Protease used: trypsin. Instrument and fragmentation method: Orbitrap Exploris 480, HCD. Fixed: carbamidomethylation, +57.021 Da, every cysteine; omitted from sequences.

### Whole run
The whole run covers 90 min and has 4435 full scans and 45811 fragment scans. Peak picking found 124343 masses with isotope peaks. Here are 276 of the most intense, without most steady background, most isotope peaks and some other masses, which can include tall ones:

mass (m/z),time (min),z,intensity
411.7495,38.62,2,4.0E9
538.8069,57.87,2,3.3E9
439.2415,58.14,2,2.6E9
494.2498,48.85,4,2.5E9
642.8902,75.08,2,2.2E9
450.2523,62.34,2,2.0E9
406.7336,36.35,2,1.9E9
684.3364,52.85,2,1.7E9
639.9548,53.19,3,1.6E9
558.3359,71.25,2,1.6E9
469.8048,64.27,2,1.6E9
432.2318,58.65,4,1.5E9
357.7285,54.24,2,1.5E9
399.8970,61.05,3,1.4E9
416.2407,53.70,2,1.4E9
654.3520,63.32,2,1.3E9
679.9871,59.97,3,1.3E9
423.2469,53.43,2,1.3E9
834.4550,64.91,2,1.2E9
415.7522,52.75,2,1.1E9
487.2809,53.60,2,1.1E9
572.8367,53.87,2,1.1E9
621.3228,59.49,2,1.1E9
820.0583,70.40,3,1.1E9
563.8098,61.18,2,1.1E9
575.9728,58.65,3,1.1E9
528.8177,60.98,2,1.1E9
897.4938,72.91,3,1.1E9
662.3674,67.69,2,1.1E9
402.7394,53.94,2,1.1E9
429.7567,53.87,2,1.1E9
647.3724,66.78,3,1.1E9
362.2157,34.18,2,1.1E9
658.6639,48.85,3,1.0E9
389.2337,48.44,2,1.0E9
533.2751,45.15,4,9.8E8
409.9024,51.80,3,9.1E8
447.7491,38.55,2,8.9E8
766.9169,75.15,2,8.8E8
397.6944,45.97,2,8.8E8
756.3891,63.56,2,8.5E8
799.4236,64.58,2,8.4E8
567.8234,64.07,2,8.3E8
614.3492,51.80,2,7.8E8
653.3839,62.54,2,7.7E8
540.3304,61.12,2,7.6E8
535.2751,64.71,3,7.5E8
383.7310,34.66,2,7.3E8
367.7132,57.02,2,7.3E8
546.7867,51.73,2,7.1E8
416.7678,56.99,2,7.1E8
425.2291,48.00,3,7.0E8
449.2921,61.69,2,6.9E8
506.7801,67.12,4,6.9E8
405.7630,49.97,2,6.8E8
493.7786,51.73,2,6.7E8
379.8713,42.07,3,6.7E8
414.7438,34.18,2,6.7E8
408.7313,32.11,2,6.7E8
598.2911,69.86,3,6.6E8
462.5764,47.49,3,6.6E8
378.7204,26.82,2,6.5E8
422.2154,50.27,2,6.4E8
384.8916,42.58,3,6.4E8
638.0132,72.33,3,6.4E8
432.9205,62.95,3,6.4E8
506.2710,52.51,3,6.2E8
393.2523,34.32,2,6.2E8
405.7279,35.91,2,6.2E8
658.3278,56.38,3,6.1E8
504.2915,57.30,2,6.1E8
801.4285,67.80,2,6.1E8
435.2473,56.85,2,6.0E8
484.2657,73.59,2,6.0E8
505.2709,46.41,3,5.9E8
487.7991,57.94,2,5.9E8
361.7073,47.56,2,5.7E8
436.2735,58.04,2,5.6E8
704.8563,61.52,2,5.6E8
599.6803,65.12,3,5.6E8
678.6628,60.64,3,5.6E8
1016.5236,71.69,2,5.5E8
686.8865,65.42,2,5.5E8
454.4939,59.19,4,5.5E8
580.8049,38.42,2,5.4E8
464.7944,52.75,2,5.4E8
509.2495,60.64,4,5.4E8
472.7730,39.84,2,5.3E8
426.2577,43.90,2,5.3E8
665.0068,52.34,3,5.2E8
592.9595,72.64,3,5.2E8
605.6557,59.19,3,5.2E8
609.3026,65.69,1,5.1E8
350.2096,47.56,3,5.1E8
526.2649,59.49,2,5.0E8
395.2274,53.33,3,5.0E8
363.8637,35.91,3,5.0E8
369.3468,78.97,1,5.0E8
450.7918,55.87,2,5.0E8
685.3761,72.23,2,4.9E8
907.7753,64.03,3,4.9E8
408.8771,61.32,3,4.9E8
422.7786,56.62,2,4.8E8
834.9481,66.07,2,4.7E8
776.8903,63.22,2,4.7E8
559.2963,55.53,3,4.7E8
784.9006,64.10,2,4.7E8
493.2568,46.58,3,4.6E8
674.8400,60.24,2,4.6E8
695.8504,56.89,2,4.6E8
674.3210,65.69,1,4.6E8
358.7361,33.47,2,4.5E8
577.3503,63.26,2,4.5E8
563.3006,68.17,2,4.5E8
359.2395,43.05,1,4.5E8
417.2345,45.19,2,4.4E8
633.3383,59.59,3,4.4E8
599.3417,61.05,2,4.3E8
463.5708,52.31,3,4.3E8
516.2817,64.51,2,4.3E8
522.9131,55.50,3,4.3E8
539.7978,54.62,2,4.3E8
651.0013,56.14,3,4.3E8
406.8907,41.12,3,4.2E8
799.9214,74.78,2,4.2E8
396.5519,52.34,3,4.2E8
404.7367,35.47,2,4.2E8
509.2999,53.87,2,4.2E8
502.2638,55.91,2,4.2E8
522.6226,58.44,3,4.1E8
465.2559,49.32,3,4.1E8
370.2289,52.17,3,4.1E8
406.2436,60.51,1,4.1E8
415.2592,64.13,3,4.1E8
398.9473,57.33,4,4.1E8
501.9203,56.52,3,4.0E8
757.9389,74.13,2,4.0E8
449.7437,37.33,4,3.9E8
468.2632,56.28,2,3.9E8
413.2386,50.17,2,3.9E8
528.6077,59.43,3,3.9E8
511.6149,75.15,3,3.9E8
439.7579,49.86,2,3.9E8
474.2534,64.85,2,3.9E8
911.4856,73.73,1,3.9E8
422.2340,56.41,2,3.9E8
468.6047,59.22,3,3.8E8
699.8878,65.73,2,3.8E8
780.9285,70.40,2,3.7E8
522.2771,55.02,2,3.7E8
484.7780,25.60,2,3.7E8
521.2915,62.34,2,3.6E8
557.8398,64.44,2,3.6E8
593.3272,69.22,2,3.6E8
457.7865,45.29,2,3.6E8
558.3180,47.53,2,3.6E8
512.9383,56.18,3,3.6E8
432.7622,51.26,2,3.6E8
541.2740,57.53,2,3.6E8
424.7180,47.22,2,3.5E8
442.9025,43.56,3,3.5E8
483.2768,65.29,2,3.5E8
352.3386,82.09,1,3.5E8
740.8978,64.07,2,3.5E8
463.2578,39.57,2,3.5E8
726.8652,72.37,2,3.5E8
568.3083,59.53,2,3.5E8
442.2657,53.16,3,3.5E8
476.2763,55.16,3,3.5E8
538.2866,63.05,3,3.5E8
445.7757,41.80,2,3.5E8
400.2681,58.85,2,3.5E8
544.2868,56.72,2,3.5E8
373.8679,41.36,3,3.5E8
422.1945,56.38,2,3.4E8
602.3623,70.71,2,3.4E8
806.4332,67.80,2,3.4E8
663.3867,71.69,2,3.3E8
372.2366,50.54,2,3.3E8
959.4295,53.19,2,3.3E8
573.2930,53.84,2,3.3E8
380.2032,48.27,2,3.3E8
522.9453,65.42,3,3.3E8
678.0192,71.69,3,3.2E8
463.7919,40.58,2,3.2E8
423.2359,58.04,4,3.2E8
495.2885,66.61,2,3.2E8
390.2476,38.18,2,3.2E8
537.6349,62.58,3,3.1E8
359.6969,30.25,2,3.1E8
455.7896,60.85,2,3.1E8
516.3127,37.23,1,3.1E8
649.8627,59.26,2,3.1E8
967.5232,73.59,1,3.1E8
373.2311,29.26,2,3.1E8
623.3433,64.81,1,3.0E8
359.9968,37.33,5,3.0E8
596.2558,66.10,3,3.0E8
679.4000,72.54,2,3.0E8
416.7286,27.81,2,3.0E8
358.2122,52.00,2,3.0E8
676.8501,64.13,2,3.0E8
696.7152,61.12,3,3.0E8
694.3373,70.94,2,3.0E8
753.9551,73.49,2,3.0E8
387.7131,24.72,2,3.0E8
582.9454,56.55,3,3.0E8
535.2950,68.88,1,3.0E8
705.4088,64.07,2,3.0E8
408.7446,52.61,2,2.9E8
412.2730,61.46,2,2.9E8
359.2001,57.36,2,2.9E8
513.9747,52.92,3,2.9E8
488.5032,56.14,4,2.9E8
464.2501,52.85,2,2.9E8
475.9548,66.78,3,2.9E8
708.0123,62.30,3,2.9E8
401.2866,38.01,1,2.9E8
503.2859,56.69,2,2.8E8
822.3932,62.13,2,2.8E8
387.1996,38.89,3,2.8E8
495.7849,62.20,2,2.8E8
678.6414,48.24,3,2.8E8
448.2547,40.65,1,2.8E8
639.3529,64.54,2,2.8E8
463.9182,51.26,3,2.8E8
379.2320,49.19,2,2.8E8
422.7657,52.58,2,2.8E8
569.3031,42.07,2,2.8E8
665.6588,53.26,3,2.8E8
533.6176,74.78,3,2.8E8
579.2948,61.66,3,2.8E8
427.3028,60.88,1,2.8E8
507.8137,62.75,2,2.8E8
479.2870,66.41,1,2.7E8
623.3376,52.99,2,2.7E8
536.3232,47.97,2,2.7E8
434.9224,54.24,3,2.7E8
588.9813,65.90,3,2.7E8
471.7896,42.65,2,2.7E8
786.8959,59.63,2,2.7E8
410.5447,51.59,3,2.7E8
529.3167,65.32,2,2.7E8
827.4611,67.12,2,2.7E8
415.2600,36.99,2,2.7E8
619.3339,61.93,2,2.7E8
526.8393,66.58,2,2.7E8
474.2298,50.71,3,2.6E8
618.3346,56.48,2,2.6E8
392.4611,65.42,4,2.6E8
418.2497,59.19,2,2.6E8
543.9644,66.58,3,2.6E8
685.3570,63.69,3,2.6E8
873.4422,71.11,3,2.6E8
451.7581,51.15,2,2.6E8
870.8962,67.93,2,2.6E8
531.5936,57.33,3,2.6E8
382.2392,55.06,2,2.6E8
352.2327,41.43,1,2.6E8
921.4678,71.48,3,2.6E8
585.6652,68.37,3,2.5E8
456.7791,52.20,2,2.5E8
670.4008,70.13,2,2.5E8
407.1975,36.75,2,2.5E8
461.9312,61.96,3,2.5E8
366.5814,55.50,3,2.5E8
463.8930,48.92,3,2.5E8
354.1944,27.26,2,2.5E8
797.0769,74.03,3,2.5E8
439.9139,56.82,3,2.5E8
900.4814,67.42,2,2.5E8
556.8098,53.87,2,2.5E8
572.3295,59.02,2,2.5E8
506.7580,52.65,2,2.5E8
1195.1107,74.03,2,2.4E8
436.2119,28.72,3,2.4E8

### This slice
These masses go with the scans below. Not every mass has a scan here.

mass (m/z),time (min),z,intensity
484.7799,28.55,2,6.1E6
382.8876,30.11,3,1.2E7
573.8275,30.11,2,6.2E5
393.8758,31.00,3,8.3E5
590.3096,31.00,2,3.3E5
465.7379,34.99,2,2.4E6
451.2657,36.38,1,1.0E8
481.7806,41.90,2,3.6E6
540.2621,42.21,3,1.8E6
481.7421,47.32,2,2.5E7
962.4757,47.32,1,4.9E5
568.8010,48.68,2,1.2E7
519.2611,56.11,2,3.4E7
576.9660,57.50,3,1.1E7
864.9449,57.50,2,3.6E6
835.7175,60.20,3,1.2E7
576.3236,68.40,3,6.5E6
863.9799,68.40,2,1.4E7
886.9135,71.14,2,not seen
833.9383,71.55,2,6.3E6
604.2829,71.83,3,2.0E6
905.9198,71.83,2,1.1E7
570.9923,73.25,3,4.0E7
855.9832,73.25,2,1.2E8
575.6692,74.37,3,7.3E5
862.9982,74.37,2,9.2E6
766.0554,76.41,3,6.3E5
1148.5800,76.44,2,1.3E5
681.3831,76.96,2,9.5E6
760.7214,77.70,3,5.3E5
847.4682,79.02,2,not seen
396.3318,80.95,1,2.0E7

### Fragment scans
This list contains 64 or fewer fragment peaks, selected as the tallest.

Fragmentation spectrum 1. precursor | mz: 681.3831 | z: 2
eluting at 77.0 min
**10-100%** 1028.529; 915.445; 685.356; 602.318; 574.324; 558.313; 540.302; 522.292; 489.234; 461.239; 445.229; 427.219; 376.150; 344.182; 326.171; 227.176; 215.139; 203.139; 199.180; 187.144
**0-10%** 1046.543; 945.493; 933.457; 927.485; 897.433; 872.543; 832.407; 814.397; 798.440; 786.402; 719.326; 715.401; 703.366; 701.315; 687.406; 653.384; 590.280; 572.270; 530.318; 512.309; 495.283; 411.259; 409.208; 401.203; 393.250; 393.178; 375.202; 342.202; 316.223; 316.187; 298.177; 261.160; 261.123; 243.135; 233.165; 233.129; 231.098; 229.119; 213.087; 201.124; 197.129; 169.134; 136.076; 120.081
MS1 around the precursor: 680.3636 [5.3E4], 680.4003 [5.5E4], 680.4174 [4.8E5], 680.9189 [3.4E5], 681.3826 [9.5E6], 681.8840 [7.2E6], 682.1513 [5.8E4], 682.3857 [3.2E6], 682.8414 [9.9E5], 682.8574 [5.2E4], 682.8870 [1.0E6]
Leading candidate: TIETIPYDIILA
Reliability: firm
Also possible: none close
Assignments:
136.076: imm Y
187.144: a_2
197.129: b_2-H2O
199.180: internal-II-CO
201.124: internal-DI-CO
203.139: y_2
213.087: internal-ET-H2O
215.139: b_2
227.176: internal-II
229.119: internal-DI
231.098: internal-ET
233.129: internal-PY-CO
243.135: internal-IE
261.123: internal-PY
316.187: a_3
316.223: y_3
326.171: b_3-H2O
342.202: internal-DII
344.182: b_3
376.150: internal-PYD
427.219: b_4-H2O
445.229: b_4
489.234: internal-IPYD
530.318: a_5
540.302: b_5-H2O
558.313: b_5
602.318: internal-PYDII
715.401: internal-PYDIIL
915.445: b_8-H2O
933.457: b_8
1028.529: b_9-H2O
1046.543: b_9

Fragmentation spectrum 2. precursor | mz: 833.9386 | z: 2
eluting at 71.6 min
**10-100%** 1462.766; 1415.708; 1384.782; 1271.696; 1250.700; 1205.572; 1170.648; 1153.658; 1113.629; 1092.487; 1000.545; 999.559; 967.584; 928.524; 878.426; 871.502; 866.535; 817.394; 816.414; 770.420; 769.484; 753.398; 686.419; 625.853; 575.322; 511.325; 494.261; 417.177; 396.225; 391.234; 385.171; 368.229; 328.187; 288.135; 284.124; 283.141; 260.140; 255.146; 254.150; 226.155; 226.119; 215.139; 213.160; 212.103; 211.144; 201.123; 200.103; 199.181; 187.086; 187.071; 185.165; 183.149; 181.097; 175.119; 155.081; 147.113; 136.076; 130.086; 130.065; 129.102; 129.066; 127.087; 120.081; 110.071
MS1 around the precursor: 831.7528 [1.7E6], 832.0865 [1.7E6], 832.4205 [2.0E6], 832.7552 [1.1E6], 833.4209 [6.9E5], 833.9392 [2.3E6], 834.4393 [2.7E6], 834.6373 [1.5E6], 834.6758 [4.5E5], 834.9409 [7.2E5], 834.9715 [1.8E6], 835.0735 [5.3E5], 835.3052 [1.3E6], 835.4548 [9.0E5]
Leading candidate: TWEPGETPPLADILK
Reliability: firm
Also possible: none close
Assignments:
129.102: y_1-H2O
130.086: y_1-NH3
147.113: y_1
260.140: a_2
284.124: internal-EPG
288.135: b_2
385.171: internal-PGET
417.177: b_3
494.261: internal-PPLAD
625.853: y_12^2
769.484: y_7
866.535: y_8
967.584: y_9
1250.700: y_12

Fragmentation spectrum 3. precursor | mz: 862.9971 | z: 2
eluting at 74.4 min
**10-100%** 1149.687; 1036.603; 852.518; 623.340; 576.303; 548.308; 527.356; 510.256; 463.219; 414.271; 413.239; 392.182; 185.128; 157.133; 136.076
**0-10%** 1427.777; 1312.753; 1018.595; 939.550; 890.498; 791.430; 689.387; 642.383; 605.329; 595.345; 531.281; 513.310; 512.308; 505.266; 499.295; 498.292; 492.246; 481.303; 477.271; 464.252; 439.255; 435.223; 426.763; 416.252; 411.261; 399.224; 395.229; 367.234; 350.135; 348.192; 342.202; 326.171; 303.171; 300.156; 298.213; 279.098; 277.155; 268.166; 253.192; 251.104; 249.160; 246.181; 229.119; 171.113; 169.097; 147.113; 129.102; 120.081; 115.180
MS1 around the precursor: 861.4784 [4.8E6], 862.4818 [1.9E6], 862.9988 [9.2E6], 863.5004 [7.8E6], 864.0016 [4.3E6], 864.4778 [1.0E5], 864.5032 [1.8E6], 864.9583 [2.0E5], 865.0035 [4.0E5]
Leading candidate: AIIDYLPSPLDIPAVK
Reliability: firm
Also possible: none close
Assignments:
129.102: y_1-H2O
136.076: imm Y
147.113: y_1
157.133: a_2
169.097: internal-PA
171.113: internal-AV
185.128: b_2
229.119: internal-ID
246.181: y_2
249.160: internal-YL-CO
251.104: internal-DY-CO
268.166: internal-PAV
277.155: internal-YL
279.098: internal-DY
298.213: b_3
326.171: internal-PLD
342.202: internal-IID
392.182: internal-IDY
395.229: b_4-H2O
413.239: b_4
414.271: y_4
426.763: y_8^2
439.255: internal-PLDI
505.266: internal-IIDY
510.256: internal-PSPLD
527.356: y_5
548.308: a_5
576.303: b_5
623.340: internal-PSPLDI
642.383: y_6
689.387: b_6
852.518: y_8
939.550: y_9
1018.595: y_10-H2O
1036.603: y_10
1149.687: y_11
1312.753: y_12
1427.777: y_13

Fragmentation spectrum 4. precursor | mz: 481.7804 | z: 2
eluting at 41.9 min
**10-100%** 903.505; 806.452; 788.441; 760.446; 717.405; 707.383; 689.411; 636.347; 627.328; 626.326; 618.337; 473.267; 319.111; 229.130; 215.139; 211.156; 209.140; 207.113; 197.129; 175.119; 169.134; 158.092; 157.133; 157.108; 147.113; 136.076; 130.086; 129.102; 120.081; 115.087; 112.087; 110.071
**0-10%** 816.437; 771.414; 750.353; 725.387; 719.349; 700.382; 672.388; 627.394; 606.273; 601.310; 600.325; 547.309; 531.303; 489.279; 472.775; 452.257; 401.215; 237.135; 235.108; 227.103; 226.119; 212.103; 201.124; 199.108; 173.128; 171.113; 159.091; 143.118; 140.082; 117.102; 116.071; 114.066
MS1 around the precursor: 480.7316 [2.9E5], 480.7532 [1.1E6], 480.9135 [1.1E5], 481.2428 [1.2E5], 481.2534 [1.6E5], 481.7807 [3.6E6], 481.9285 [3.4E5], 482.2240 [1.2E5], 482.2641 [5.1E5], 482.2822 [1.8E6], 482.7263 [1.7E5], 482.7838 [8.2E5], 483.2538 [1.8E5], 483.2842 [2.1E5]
Leading candidate: RVAFGSVAR
Reliability: firm
Also possible: none close
Assignments:
112.087: imm R-NH3
120.081: imm F
143.118: internal-VA-CO
157.108: y_1-H2O
158.092: y_1-NH3
171.113: internal-VA
175.119: y_1
229.130: y_2-NH3
472.775: parent-H2O^2
473.267: parent-NH3^2
489.279: y_5
531.303: b_5
600.325: b_6-H2O
601.310: b_6-NH3
618.337: b_6
636.347: y_6
689.411: a_7
700.382: b_7-NH3
707.383: y_7
717.405: b_7
760.446: a_8
771.414: b_8-NH3
788.441: b_8
806.452: y_8

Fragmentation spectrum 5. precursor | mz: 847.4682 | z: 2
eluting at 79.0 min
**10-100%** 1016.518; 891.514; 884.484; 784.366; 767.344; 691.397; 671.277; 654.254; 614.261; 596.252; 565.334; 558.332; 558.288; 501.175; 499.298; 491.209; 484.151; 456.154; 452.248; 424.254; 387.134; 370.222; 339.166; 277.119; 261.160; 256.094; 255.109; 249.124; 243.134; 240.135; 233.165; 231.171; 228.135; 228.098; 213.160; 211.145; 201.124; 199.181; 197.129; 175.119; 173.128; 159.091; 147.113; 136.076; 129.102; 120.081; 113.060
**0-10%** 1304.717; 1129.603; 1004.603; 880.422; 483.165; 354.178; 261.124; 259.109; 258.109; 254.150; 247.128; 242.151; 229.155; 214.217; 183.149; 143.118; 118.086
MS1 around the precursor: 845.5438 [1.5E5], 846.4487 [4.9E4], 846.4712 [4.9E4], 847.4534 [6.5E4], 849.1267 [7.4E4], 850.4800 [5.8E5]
Leading candidate: (-17.03)-QLNILISEMGLPLNR
Reliability: good
Also possible: none close
Assignments:
175.119: y_1
197.129: a_2
339.166: b_3
424.254: a_4
452.248: b_4
499.298: y_4
565.334: b_5
1016.518: y_9
1129.603: y_10

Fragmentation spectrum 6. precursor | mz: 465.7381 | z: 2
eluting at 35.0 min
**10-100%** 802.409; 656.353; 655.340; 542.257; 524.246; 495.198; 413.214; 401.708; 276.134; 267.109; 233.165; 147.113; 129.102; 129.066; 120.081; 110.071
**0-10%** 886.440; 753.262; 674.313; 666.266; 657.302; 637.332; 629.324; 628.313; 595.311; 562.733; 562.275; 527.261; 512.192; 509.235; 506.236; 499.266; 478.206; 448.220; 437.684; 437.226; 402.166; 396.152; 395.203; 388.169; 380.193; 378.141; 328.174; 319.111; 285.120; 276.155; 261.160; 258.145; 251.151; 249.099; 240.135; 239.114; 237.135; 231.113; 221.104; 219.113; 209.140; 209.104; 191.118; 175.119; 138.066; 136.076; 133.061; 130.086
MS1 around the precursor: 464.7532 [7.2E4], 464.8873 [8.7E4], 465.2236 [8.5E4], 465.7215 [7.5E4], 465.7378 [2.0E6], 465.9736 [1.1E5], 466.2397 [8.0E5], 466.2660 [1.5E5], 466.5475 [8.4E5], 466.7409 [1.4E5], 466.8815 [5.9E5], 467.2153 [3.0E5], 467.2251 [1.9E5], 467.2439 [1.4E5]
Leading candidate: GAFIEHEK
Reliability: firm
Also possible: none close
Assignments:
110.071: imm H
120.081: imm F
129.066: b_2
129.102: y_1-H2O
130.086: y_1-NH3
147.113: y_1
191.118: internal-AF-CO
219.113: internal-AF
233.165: internal-FI-CO
239.114: internal-EH-CO
249.099: internal-EH-H2O
258.145: y_2-H2O
261.160: internal-FI
267.109: internal-EH
276.134: b_3
276.155: y_2
328.174: y_5^2
378.141: internal-EHE-H2O
380.193: internal-IEH
395.203: y_3-H2O
396.152: internal-EHE
401.708: y_6^2
413.214: y_3
437.226: y_7^2
509.235: internal-IEHE
524.246: y_4-H2O
527.261: internal-FIEH
542.257: y_4
637.332: y_5-H2O
655.340: y_5
802.409: y_6

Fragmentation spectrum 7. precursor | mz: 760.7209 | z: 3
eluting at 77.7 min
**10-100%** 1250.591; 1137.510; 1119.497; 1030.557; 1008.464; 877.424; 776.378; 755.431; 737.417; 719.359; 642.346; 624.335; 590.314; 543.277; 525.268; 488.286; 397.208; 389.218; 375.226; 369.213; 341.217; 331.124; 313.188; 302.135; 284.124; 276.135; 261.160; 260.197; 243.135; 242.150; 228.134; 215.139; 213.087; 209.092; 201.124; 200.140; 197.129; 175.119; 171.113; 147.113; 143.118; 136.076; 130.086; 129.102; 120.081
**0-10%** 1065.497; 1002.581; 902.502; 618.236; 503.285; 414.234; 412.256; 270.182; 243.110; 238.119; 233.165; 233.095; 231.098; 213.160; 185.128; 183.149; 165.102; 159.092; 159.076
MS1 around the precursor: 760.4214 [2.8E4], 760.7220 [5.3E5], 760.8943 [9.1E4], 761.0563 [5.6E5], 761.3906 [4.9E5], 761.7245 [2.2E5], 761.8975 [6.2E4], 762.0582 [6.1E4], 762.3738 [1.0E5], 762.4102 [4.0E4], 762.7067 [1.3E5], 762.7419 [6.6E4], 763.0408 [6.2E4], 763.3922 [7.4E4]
Leading candidate: ETALQVLFQLEMTGESQDLK
Reliability: firm
Also possible: none close
Assignments:
120.081: imm F
129.102: y_1-H2O
130.086: y_1-NH3
147.113: y_1
159.076: internal-TG
185.128: internal-AL
200.140: internal-QV-CO
213.087: b_2-H2O
213.160: internal-VL
215.139: internal-LE-CO
228.134: internal-QV
231.098: b_2
233.095: internal-MT
233.165: internal-LF-CO
242.150: internal-LQ
243.135: internal-LE
260.197: y_2
261.160: internal-LF
276.135: internal-FQ
284.124: b_3-H2O
302.135: b_3
313.188: internal-ALQ
331.124: internal-SQD
341.217: internal-LQV
375.226: y_3
389.218: internal-LFQ
397.208: b_4-H2O
412.256: internal-ALQV
414.234: internal-TALQ
488.286: internal-QVLF
503.285: y_4
525.268: b_5-H2O
543.277: b_5
590.314: y_5
624.335: b_6-H2O
642.346: b_6
719.359: y_6
737.417: b_7-H2O
755.431: b_7
776.378: y_7
877.424: y_8
902.502: b_8
1008.464: y_9
1030.557: b_9
1119.497: y_10-H2O
1137.510: y_10
1250.591: y_11

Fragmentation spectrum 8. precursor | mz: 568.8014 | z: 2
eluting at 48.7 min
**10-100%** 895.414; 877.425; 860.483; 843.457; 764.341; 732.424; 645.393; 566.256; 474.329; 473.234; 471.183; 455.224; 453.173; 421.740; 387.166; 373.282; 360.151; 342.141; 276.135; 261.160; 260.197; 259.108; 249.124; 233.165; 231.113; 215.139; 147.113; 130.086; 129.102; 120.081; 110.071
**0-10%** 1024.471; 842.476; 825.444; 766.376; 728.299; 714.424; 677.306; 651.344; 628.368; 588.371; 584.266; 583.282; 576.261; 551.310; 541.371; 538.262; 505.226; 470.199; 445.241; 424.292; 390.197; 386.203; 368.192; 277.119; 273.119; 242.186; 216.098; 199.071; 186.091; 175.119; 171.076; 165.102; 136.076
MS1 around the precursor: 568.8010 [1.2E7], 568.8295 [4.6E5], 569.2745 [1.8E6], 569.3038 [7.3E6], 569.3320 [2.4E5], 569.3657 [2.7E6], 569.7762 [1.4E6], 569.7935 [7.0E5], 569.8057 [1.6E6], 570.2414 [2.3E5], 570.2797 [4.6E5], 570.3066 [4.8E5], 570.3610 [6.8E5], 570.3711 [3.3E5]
Leading candidate: EFQSGNTIIK
Reliability: firm
Also possible: none close
Assignments:
120.081: imm F
129.102: y_1-H2O
130.086: y_1-NH3
147.113: y_1
215.139: internal-TI
216.098: internal-QS
242.186: y_2-H2O
249.124: a_2
259.108: b_2-H2O
260.197: y_2
273.119: internal-QSG
276.135: internal-FQ
277.119: b_2
360.151: internal-SGNT
373.282: y_3
386.203: internal-GNTI
387.166: b_3-H2O
421.740: y_8-H2O^2
474.329: y_4
588.371: y_5
628.368: y_6-NH3
645.393: y_6
732.424: y_7
842.476: y_8-H2O
843.457: y_8-NH3
860.483: y_8

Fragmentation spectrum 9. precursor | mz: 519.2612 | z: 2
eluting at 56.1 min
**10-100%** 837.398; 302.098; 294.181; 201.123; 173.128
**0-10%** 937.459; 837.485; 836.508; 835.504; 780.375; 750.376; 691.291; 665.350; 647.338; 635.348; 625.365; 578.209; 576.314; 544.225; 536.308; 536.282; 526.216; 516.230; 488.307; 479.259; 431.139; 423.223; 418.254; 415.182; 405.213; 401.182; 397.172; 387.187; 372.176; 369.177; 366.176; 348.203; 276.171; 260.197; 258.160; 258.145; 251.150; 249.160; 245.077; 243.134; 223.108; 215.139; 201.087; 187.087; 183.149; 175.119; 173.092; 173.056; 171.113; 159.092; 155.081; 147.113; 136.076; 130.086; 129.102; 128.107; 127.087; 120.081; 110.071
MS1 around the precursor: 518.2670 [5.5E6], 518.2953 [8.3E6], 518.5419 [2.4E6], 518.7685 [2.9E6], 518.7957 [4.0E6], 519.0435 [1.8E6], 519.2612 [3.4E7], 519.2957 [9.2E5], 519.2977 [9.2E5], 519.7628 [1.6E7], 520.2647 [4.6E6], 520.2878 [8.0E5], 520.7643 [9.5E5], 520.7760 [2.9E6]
Leading candidate: SLGDEIEFK
Reliability: firm
Also possible: none close
Assignments:
120.081: imm F
129.102: y_1-H2O
130.086: y_1-NH3
147.113: y_1
171.113: internal-LG
173.056: internal-GD
173.128: a_2
201.123: b_2
215.139: internal-EI-CO
243.134: internal-EI
245.077: internal-DE
258.145: b_3
276.171: y_2-H2O
294.181: y_2
302.098: internal-GDE
372.176: internal-EIE
405.213: y_3-H2O
415.182: internal-LGDE
423.223: y_3
536.308: y_4
647.338: y_5-H2O
665.350: y_5
780.375: y_6
837.398: y_7

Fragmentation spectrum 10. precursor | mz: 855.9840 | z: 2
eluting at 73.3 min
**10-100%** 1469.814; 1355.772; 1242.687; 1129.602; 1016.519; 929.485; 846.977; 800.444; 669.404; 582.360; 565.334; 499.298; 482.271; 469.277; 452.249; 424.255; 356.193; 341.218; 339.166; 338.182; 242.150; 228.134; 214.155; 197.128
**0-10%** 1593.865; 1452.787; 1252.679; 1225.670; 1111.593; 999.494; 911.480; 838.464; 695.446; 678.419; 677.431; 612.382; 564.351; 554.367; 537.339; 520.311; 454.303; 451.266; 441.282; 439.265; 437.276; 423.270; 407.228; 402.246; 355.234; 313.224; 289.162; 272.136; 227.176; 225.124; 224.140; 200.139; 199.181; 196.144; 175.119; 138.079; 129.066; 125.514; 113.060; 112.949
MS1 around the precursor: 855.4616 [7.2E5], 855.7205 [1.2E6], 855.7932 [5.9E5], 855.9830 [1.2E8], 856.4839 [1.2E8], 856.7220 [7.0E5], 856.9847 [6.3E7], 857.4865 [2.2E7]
Relative to scan 5, this peptide measures about 17.03 Da heavier. Shared peaks include that scan's y_1, y_4, y_9 and y_10. Shifted by that mass: scan 5's b_3 to 356.193, b_4 to 469.277, b_5 to 582.360.
Leading candidate: QLNILISEMGLPLNR
Reliability: firm
Also possible: none close
Assignments:
175.119: y_1
199.181: internal-IL-CO
200.139: internal-LN-CO
214.155: a_2
224.140: b_2-H2O
225.124: b_2-NH3
227.176: internal-IL
228.134: internal-LN
242.150: b_2
272.136: y_2-NH3
289.162: y_2
338.182: b_3-H2O
339.166: b_3-NH3
341.218: internal-LNI
356.193: b_3
402.246: y_3
441.282: a_4
451.266: b_4-H2O
452.249: b_4-NH3
454.303: internal-LNIL
469.277: b_4
482.271: y_4-NH3
499.298: y_4
554.367: a_5
564.351: b_5-H2O
565.334: b_5-NH3
582.360: b_5
612.382: y_5
669.404: y_6
677.431: b_6-H2O
678.419: b_6-NH3
695.446: b_6
800.444: y_7
846.977: parent-H2O^2
911.480: y_8-H2O
929.485: y_8
999.494: y_9-NH3
1016.519: y_9
1111.593: y_10-H2O
1129.602: y_10
1225.670: y_11-NH3
1242.687: y_11
1355.772: y_12
1452.787: y_13-NH3
1469.814: y_13

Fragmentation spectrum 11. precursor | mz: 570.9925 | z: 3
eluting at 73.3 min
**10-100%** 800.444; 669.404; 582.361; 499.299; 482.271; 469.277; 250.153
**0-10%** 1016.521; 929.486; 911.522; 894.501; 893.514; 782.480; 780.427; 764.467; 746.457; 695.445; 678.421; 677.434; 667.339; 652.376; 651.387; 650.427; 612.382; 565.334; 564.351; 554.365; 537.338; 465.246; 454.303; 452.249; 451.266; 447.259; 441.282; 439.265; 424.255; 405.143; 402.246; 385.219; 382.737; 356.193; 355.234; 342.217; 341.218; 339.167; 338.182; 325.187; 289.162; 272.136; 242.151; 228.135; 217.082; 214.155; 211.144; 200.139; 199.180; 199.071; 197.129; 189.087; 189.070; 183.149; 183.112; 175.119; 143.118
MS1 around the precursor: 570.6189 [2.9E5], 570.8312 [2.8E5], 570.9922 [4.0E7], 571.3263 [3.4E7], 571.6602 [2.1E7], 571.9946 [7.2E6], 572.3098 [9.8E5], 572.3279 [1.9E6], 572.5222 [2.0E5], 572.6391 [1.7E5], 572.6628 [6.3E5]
The same neutral mass as scan 10, in a different charge state and at about the same time. The peaks in common include scan 10's y_2, y_3, y_4, y_5, y_6, y_7, y_8 and y_9.
Leading candidate: QLNILISEMGLPLNR
Reliability: firm
Also possible: none close
Assignments:
175.119: y_1
183.149: internal-LP-CO
189.070: internal-MG
189.087: internal-SE-CO
199.071: internal-SE-H2O
200.139: internal-LN-CO
211.144: internal-LP
214.155: a_2
217.082: internal-SE
228.135: internal-LN
242.151: b_2
250.153: y_4^2
272.136: y_2-NH3
289.162: y_2
325.187: internal-PLN
338.182: b_3-H2O
339.167: b_3-NH3
341.218: internal-LNI
356.193: b_3
385.219: y_3-NH3
402.246: y_3
405.143: internal-SEMG
441.282: a_4
451.266: b_4-H2O
452.249: b_4-NH3
454.303: internal-LNIL
465.246: y_8^2
469.277: b_4
482.271: y_4-NH3
499.299: y_4
554.365: a_5
564.351: b_5-H2O
565.334: b_5-NH3
582.361: b_5
612.382: y_5
652.376: y_6-NH3
669.404: y_6
677.434: b_6-H2O
678.421: b_6-NH3
695.445: b_6
764.467: b_7-H2O
782.480: b_7
800.444: y_7
893.514: b_8-H2O
894.501: b_8-NH3
911.522: b_8
929.486: y_8
1016.521: y_9

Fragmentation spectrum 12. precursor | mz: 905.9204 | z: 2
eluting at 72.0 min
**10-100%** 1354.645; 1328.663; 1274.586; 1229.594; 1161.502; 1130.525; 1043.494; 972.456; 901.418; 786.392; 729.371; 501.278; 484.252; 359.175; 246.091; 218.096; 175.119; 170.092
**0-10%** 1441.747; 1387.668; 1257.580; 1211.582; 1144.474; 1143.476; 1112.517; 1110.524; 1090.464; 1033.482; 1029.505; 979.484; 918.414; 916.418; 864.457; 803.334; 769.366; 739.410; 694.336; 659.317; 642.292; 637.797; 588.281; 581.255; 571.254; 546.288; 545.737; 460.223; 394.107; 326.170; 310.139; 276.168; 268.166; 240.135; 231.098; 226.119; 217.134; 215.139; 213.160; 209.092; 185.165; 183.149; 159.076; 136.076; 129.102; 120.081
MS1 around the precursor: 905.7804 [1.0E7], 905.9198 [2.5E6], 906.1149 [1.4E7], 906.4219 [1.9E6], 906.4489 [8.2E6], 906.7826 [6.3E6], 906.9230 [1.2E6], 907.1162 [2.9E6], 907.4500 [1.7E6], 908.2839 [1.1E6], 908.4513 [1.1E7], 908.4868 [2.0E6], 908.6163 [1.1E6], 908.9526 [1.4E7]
Leading candidate: EPTEPFMDFINSEVR
Reliability: good
Also possible: none close
Assignments:
120.081: imm F
175.119: y_1
209.092: b_2-H2O
310.139: b_3-H2O
864.457: y_7
979.484: y_8
1110.524: y_9
1354.645: y_11

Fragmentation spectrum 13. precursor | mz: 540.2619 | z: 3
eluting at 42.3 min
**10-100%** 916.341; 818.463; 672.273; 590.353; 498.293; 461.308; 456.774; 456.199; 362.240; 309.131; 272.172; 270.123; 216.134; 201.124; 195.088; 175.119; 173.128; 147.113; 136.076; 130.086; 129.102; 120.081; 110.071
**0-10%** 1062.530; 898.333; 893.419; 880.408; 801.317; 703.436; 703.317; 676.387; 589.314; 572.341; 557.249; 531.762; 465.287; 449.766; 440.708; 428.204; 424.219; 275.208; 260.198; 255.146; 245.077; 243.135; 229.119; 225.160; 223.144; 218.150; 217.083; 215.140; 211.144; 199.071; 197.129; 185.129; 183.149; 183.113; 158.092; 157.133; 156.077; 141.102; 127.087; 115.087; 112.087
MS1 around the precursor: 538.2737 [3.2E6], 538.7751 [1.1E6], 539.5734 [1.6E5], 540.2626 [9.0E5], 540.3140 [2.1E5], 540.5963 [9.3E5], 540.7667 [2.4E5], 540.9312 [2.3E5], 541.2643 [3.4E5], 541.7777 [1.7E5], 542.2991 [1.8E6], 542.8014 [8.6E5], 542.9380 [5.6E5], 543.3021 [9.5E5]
Leading candidate: HGNFTDEDIEVSKK
Reliability: firm
Also possible: none close
Assignments:
110.071: imm H
120.081: imm F
129.102: y_1-H2O
130.086: y_1-NH3
147.113: y_1
195.088: b_2
199.071: internal-TD-H2O
201.124: internal-DI-CO
215.140: internal-IE-CO
216.134: internal-SK
217.083: internal-TD
229.119: internal-DI
243.135: internal-IE
245.077: internal-DE
270.123: b_5-H2O^2
275.208: y_2
309.131: b_3
362.240: y_3
428.204: a_4
456.199: b_4
461.308: y_4
557.249: b_5
572.341: y_5-H2O
590.353: y_5
672.273: b_6
703.436: y_6
801.317: b_7
818.463: y_7
898.333: b_8-H2O
916.341: b_8
1062.530: y_9

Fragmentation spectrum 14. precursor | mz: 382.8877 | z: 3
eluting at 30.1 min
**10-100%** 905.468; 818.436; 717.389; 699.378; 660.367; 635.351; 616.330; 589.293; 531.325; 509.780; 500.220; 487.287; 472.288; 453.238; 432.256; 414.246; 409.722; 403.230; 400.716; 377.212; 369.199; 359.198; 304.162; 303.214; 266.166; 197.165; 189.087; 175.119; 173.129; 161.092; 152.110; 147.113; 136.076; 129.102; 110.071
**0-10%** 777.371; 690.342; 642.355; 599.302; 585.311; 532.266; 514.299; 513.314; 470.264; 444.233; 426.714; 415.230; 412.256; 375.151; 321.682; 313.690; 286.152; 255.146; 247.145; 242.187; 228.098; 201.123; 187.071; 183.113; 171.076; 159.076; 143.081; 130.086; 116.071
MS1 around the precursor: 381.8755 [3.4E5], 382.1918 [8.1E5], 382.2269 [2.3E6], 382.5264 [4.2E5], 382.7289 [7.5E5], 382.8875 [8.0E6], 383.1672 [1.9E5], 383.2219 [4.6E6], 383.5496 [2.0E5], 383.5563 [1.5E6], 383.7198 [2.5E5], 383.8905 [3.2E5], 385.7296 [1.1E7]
Leading candidate: KLSTGEVERK
Reliability: firm
Also possible: none close
Assignments:
129.102: y_1-H2O
130.086: y_1-NH3
147.113: y_1
152.110: y_2^2
159.076: internal-TG
161.092: internal-ST-CO
171.076: internal-ST-H2O
173.129: internal-LS-CO
183.113: internal-LS-H2O
187.071: internal-GE
189.087: internal-ST
201.123: internal-LS
242.187: b_2
266.166: y_4^2
286.152: internal-ER
303.214: y_2
321.682: y_5-H2O^2
359.198: y_6^2
375.151: internal-STGE
377.212: parent-NH3^3
400.716: y_7-H2O^2
409.722: y_7^2
412.256: b_4-H2O
414.246: y_3-H2O
415.230: y_3-NH3
432.256: y_3
444.233: y_8-H2O^2
453.238: y_8^2
470.264: b_5-NH3
487.287: b_5
509.780: y_9^2
513.314: y_4-H2O
514.299: y_4-NH3
531.325: y_4
599.302: b_6-NH3
616.330: b_6
642.355: y_5-H2O
660.367: y_5
699.378: y_6-H2O
717.389: y_6
818.436: y_7
905.468: y_8

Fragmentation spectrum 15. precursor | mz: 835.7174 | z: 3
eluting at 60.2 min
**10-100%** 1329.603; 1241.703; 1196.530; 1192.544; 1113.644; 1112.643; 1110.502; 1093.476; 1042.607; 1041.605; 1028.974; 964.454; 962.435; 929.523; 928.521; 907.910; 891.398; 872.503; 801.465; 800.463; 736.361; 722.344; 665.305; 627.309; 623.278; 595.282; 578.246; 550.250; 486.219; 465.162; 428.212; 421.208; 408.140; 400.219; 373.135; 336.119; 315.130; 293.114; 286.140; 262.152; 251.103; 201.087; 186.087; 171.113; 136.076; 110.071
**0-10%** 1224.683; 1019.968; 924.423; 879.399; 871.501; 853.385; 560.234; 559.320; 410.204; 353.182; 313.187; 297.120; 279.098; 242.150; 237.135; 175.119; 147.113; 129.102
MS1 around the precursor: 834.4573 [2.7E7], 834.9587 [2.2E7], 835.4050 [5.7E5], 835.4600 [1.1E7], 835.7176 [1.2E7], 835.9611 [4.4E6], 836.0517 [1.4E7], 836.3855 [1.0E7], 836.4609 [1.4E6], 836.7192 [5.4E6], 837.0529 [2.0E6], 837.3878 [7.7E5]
Leading candidate: IGDYEIGGEEIHVMAGPCSVESR
Reliability: firm
Also possible: none close
Assignments:
110.071: imm H
136.076: imm Y
171.113: b_2
175.119: y_1
237.135: internal-HV
251.103: internal-DY-CO
262.152: y_2
279.098: internal-DY
286.140: b_3
293.114: internal-YE
336.119: internal-GDY
373.135: internal-GGEE
408.140: internal-DYE
465.162: internal-GDYE
550.250: a_5
560.234: b_5-H2O
578.246: b_5
665.305: y_12^2
879.399: y_16^2
891.398: y_8
907.910: y_17^2
962.435: y_9
964.454: y_18^2
1019.968: y_19-H2O^2
1028.974: y_19^2
1093.476: y_10
1110.502: y_20^2
1192.544: y_11
1196.530: y_22^2
1329.603: y_12
Likely interfering peptide: GGAELQAIGAGALNQAVK, charge 2, m/z 834.46; its peaks: y_1 147.113, b_3 186.087, b_4 315.130, b_5 428.212, y_5 559.320, b_7 627.309, y_8 800.463, y_9 871.501, y_10 928.521, y_11 1041.605, y_12 1112.643

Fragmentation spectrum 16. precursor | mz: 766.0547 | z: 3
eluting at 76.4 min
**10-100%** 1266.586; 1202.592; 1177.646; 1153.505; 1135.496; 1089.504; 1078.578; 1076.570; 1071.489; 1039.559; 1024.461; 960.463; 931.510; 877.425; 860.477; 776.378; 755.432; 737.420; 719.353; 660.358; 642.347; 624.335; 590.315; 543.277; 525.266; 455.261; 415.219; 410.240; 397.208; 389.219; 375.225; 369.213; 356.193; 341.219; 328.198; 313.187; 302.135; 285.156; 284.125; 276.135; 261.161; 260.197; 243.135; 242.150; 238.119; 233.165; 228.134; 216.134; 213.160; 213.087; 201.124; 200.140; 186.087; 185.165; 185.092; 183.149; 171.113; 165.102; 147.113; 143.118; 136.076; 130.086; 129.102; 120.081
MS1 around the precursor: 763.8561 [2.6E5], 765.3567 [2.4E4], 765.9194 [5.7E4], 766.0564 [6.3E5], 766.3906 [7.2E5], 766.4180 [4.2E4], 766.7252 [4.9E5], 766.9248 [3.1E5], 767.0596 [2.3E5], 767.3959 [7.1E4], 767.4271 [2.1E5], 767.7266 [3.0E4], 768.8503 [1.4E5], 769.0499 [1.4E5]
Relative to scan 7, the neutral mass is about 16.00 Da heavier. The peaks in common include scan 7's b_7, y_1, y_2, y_3, y_5, y_6, y_7 and y_8. Moved by the same mass: that scan's y_9 to 1024.461, y_10 to 1153.505, y_11 to 1266.586.
Leading candidate: ETALQVLFQLEM(+15.99)TGESQDLK
Reliability: firm
Also possible: none close
Assignments:
120.081: imm F
129.102: y_1-H2O
130.086: y_1-NH3
147.113: y_1
185.165: internal-VL-CO
200.140: internal-QV-CO
213.087: b_2-H2O
213.160: internal-VL
228.134: internal-QV
233.165: internal-LF-CO
242.150: internal-LQ
243.135: internal-LE
260.197: y_2
261.161: internal-LF
276.135: internal-FQ
284.125: b_3-H2O
302.135: b_3
313.187: internal-ALQ
341.219: internal-LQV
375.225: y_3
389.219: internal-LFQ
397.208: b_4-H2O
415.219: b_4
525.266: b_5-H2O
543.277: b_5
590.315: y_5
624.335: b_6-H2O
642.347: b_6
719.353: y_6
737.420: b_7-H2O
755.432: b_7
776.378: y_7
877.425: y_8
960.463: y_9-CH4SO
1024.461: y_9
1089.504: y_10-CH4SO
1135.496: y_10-H2O
1153.505: y_10
1202.592: y_11-CH4SO
1266.586: y_11
Likely interfering peptide: AVNAVFASIEEALAK, charge 2, m/z 766.92; its peaks: b_2 171.113, b_3 285.156, b_4 356.193, b_5 455.261, y_6 660.358, y_8 860.477, y_9 931.510, y_10 1078.578, y_11 1177.646

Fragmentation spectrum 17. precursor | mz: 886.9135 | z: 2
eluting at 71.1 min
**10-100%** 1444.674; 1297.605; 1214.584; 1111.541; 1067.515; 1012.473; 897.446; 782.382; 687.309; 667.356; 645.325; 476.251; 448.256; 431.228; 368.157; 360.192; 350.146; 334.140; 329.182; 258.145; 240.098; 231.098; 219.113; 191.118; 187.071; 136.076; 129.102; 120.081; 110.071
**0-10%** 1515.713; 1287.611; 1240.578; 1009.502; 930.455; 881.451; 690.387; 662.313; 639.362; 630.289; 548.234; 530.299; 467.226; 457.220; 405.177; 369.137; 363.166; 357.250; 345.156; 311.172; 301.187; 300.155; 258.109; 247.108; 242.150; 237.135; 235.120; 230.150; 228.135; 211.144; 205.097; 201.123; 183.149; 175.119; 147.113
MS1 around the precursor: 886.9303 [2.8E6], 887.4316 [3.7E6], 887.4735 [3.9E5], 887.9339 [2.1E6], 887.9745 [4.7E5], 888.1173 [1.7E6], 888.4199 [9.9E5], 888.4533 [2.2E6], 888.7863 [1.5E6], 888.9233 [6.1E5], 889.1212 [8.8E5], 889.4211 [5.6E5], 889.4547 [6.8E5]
Leading candidate: EQEVFMGDFPLMTTK
Reliability: good
Also possible: none close
Assignments:
120.081: imm F
129.102: y_1-H2O
147.113: y_1
230.150: y_2-H2O
240.098: b_2-H2O
258.109: b_2
369.137: b_3-H2O
690.387: y_6
1009.502: y_9
1287.611: y_11
1515.713: y_13

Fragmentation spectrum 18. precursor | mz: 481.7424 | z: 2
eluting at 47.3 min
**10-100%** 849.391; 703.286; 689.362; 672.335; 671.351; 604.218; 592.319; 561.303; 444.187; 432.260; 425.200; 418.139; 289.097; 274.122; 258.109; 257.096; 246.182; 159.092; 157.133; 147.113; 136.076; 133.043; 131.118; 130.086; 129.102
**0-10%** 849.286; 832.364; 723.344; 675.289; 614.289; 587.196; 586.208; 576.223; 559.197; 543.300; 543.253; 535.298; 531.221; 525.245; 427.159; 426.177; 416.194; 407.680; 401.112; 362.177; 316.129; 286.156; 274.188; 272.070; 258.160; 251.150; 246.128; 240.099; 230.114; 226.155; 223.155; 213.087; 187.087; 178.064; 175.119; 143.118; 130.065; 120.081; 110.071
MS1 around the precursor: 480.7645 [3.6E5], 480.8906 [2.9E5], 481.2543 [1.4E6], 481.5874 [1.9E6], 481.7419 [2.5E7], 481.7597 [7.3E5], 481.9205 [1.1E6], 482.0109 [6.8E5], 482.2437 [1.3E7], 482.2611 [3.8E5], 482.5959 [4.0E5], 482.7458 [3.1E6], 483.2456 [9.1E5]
Leading candidate: ICQEWVK
Reliability: firm
Also possible: none close
Assignments:
129.102: y_1-H2O
130.086: y_1-NH3
133.043: imm C(cam)
147.113: y_1
159.092: imm W
230.114: internal-QE-CO
240.099: internal-QE-H2O
246.128: a_2
246.182: y_2
258.109: internal-QE
258.160: internal-WV-CO
274.122: b_2
286.156: internal-WV
289.097: internal-CQ
316.129: internal-EW
416.194: y_6-H2O^2
418.139: internal-CQE
425.200: y_6^2
426.177: internal-QEW-H2O
432.260: y_3
444.187: internal-QEW
531.221: b_4
543.253: internal-QEWV
561.303: y_4
604.218: internal-CQEW
671.351: y_5-H2O
672.335: y_5-NH3
689.362: y_5
832.364: y_6-NH3
849.391: y_6

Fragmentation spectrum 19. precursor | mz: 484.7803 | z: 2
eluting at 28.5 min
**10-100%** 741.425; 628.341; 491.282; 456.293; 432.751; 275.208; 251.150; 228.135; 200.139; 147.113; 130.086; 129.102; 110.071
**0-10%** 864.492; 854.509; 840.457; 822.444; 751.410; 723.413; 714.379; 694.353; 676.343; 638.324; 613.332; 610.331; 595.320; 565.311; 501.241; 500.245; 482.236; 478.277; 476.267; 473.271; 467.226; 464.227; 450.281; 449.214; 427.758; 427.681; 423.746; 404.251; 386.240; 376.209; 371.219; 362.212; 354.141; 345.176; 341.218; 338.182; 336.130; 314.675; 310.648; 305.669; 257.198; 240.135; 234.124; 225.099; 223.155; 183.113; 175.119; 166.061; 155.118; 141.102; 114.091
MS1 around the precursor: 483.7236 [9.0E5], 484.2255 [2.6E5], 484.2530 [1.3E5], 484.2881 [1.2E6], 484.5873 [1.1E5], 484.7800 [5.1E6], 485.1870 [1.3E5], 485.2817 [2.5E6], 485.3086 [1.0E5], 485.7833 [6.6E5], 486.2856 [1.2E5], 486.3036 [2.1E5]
Leading candidate: NILHSEKK
Reliability: firm
Also possible: none close
Assignments:
110.071: imm H
129.102: y_1-H2O
130.086: y_1-NH3
147.113: y_1
200.139: a_2
223.155: internal-LH-CO
225.099: internal-HS
228.135: b_2
251.150: internal-LH
257.198: y_2-H2O
275.208: y_2
305.669: y_5-H2O^2
314.675: y_5^2
336.130: internal-HSE-H2O
338.182: internal-LHS
341.218: b_3
345.176: internal-SEK
354.141: internal-HSE
362.212: y_6-H2O^2
371.219: y_6^2
386.240: y_3-H2O
404.251: y_3
427.758: y_7^2
450.281: a_4
467.226: internal-LHSE
473.271: y_4-H2O
476.267: parent-NH3^2
478.277: b_4
482.236: internal-HSEK
491.282: y_4
565.311: b_5
610.331: y_5-H2O
628.341: y_5
676.343: b_6-H2O
694.353: b_6
723.413: y_6-H2O
741.425: y_6
822.444: b_7
854.509: y_7

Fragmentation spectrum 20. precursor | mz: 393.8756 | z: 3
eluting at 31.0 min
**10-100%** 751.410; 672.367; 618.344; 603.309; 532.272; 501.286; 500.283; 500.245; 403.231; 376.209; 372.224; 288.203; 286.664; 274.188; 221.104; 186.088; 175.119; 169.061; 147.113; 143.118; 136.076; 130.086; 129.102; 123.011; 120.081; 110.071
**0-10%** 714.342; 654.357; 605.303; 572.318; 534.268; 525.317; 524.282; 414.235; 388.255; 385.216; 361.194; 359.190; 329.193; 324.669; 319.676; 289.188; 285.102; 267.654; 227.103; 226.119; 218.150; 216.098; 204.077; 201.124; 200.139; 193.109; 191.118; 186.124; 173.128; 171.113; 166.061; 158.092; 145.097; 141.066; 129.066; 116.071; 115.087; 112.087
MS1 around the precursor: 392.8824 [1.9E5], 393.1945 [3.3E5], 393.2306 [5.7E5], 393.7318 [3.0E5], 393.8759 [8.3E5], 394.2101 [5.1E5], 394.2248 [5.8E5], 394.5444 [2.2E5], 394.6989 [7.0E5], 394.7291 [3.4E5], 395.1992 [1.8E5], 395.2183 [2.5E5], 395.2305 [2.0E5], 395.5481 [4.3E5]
Leading candidate: NEGKPEHVAAK
Reliability: firm
Also possible: none close
Assignments:
110.071: imm H
129.102: y_1-H2O
130.086: y_1-NH3
145.097: y_3^2
147.113: y_1
200.139: y_2-H2O
201.124: y_2-NH3
216.098: a_2
218.150: y_2
289.188: y_3
376.209: y_7^2
388.255: y_4
524.282: y_10-H2O^2
525.317: y_5
534.268: internal-PEHVA
605.303: internal-PEHVAA
654.357: y_6
751.410: y_7

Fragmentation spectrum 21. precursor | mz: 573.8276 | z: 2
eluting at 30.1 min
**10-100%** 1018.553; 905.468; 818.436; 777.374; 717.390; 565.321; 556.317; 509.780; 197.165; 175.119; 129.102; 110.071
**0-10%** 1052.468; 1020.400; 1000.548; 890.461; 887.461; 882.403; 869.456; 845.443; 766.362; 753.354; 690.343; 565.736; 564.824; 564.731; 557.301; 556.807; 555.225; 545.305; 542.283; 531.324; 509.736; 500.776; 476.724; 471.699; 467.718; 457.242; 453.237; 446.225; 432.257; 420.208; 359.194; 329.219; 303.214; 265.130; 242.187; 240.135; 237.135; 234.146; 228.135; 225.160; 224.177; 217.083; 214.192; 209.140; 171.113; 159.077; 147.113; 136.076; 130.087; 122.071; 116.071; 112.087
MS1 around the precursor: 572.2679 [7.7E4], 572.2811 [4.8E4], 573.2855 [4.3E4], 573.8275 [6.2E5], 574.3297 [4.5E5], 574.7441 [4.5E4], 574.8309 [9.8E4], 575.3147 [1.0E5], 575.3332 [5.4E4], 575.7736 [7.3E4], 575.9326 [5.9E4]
The same neutral mass as scan 14, at another charge and at about the same time. The peaks in common include scan 14's y_2, y_3, y_4, y_6, y_7, y_8, y_8^2 and y_9^2.
Leading candidate: KLSTGEVERK
Reliability: firm
Also possible: none close
Assignments:
112.087: imm R-NH3
129.102: y_1-H2O
130.087: y_1-NH3
147.113: y_1
159.077: internal-TG
214.192: a_2
224.177: b_2-H2O
225.160: b_2-NH3
242.187: b_2
303.214: y_2
329.219: b_3
359.194: internal-LSTG
432.257: y_3
453.237: y_8^2
500.776: b_9^2
509.780: y_9^2
531.324: y_4
564.824: parent-H2O^2
717.390: y_6
818.436: y_7
887.461: y_8-H2O
905.468: y_8
1000.548: b_9
1018.553: y_9

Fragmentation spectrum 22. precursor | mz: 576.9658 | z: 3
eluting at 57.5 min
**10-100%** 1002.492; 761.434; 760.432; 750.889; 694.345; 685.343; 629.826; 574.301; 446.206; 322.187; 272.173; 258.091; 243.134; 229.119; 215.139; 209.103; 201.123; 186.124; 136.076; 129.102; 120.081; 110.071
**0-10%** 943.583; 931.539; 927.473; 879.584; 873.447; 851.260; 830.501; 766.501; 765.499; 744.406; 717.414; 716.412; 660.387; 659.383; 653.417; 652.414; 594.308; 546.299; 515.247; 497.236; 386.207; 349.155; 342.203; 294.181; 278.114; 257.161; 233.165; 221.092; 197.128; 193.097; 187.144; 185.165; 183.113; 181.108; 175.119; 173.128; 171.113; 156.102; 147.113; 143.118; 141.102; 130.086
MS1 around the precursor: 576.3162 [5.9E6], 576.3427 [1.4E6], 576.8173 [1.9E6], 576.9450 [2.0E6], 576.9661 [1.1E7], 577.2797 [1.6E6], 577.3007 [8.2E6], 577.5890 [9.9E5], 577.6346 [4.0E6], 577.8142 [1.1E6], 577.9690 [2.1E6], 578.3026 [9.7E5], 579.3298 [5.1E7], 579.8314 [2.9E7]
Leading candidate: DILEAGKEEGIKPCGL
Reliability: firm
Also possible: none close
Assignments:
171.113: y_2-H2O
201.123: a_2
229.119: b_2
257.161: internal-AGK
342.203: b_3
349.155: y_3
446.206: y_4
574.301: y_5
594.308: y_11^2
629.826: y_12^2
685.343: y_13-H2O^2
694.345: y_13^2
744.406: y_7
750.889: y_14^2
873.447: y_8
1002.492: y_9

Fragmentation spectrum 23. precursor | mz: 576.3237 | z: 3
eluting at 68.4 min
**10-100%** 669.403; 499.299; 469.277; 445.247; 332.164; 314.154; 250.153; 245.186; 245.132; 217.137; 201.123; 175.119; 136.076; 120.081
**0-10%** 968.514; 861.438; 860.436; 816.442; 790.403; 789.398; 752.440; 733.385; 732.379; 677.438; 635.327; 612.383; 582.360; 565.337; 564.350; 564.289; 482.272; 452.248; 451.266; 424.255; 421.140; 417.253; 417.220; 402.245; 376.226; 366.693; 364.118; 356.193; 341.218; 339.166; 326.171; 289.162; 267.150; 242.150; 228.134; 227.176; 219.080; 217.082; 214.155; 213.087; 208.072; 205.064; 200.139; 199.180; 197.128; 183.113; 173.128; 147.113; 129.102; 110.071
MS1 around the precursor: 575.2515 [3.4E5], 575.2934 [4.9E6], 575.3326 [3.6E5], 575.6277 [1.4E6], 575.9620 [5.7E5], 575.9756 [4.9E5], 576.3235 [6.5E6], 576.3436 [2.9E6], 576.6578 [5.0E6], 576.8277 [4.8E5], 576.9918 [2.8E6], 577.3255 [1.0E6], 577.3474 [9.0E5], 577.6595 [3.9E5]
Relative to scan 11, this peptide measures about 15.99 Da heavier. Shared peaks include scan 11's b_5, y_1, y_2, y_3, y_4, y_4^2, y_5 and y_6. Moved by the same mass: that scan's y_7 to 816.442.
Leading candidate: QLNILISEM(+15.99)GLPLNR
Reliability: firm
Also possible: none close
Assignments:
173.128: internal-IS-CO
175.119: y_1
183.113: internal-IS-H2O
199.180: internal-IL-CO
200.139: internal-LN-CO
201.123: internal-IS
205.064: internal-M(+15.99)G
214.155: a_2
217.082: internal-SE
227.176: internal-IL
228.134: internal-LN
242.150: b_2
250.153: y_4^2
289.162: y_2
339.166: b_3-NH3
341.218: internal-LNI
356.193: b_3
364.118: internal-SEM(+15.99)
402.245: y_3
421.140: internal-SEM(+15.99)G
451.266: b_4-H2O
452.248: b_4-NH3
469.277: b_4
482.272: y_4-NH3
499.299: y_4
564.350: b_5-H2O
565.337: b_5-NH3
582.360: b_5
612.383: y_5
669.403: y_6
677.438: b_6-H2O
752.440: y_7-CH4SO
816.442: y_7
968.514: y_9-CH4SO
Likely interfering peptide: YNPDLFIAGPAFNAGR, charge 3, m/z 574.96; its peaks: y_4 417.220, y_5 564.289, y_6 635.327, y_7 732.379, y_8 789.398, y_9 860.436

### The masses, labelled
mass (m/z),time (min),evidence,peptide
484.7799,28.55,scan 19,NILHSEKK
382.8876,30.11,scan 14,KLSTGEVERK
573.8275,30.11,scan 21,KLSTGEVERK
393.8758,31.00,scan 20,NEGKPEHVAAK
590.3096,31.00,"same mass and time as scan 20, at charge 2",NEGKPEHVAAK
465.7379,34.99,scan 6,GAFIEHEK
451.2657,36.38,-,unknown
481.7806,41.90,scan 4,RVAFGSVAR
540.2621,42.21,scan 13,HGNFTDEDIEVSKK
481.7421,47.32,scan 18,ICQEWVK
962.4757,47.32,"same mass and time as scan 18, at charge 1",ICQEWVK
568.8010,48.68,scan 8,EFQSGNTIIK
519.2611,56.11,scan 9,SLGDEIEFK
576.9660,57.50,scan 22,DILEAGKEEGIKPCGL
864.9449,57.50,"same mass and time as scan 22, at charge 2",DILEAGKEEGIKPCGL
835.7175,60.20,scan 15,IGDYEIGGEEIHVMAGPCSVESR
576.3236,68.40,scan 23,QLNILISEM(+15.99)GLPLNR
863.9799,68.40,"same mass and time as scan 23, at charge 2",QLNILISEM(+15.99)GLPLNR
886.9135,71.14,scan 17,EQEVFMGDFPLMTTK
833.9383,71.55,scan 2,TWEPGETPPLADILK
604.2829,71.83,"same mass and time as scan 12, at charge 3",EPTEPFMDFINSEVR
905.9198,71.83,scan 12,EPTEPFMDFINSEVR
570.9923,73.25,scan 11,QLNILISEMGLPLNR
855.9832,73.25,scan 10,QLNILISEMGLPLNR
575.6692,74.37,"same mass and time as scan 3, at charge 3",AIIDYLPSPLDIPAVK
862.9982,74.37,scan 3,AIIDYLPSPLDIPAVK
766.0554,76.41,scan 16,ETALQVLFQLEM(+15.99)TGESQDLK
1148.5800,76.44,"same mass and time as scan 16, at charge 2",ETALQVLFQLEM(+15.99)TGESQDLK
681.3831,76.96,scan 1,TIETIPYDIILA
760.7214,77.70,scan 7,ETALQVLFQLEMTGESQDLK
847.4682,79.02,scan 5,(-17.03)-QLNILISEMGLPLNR
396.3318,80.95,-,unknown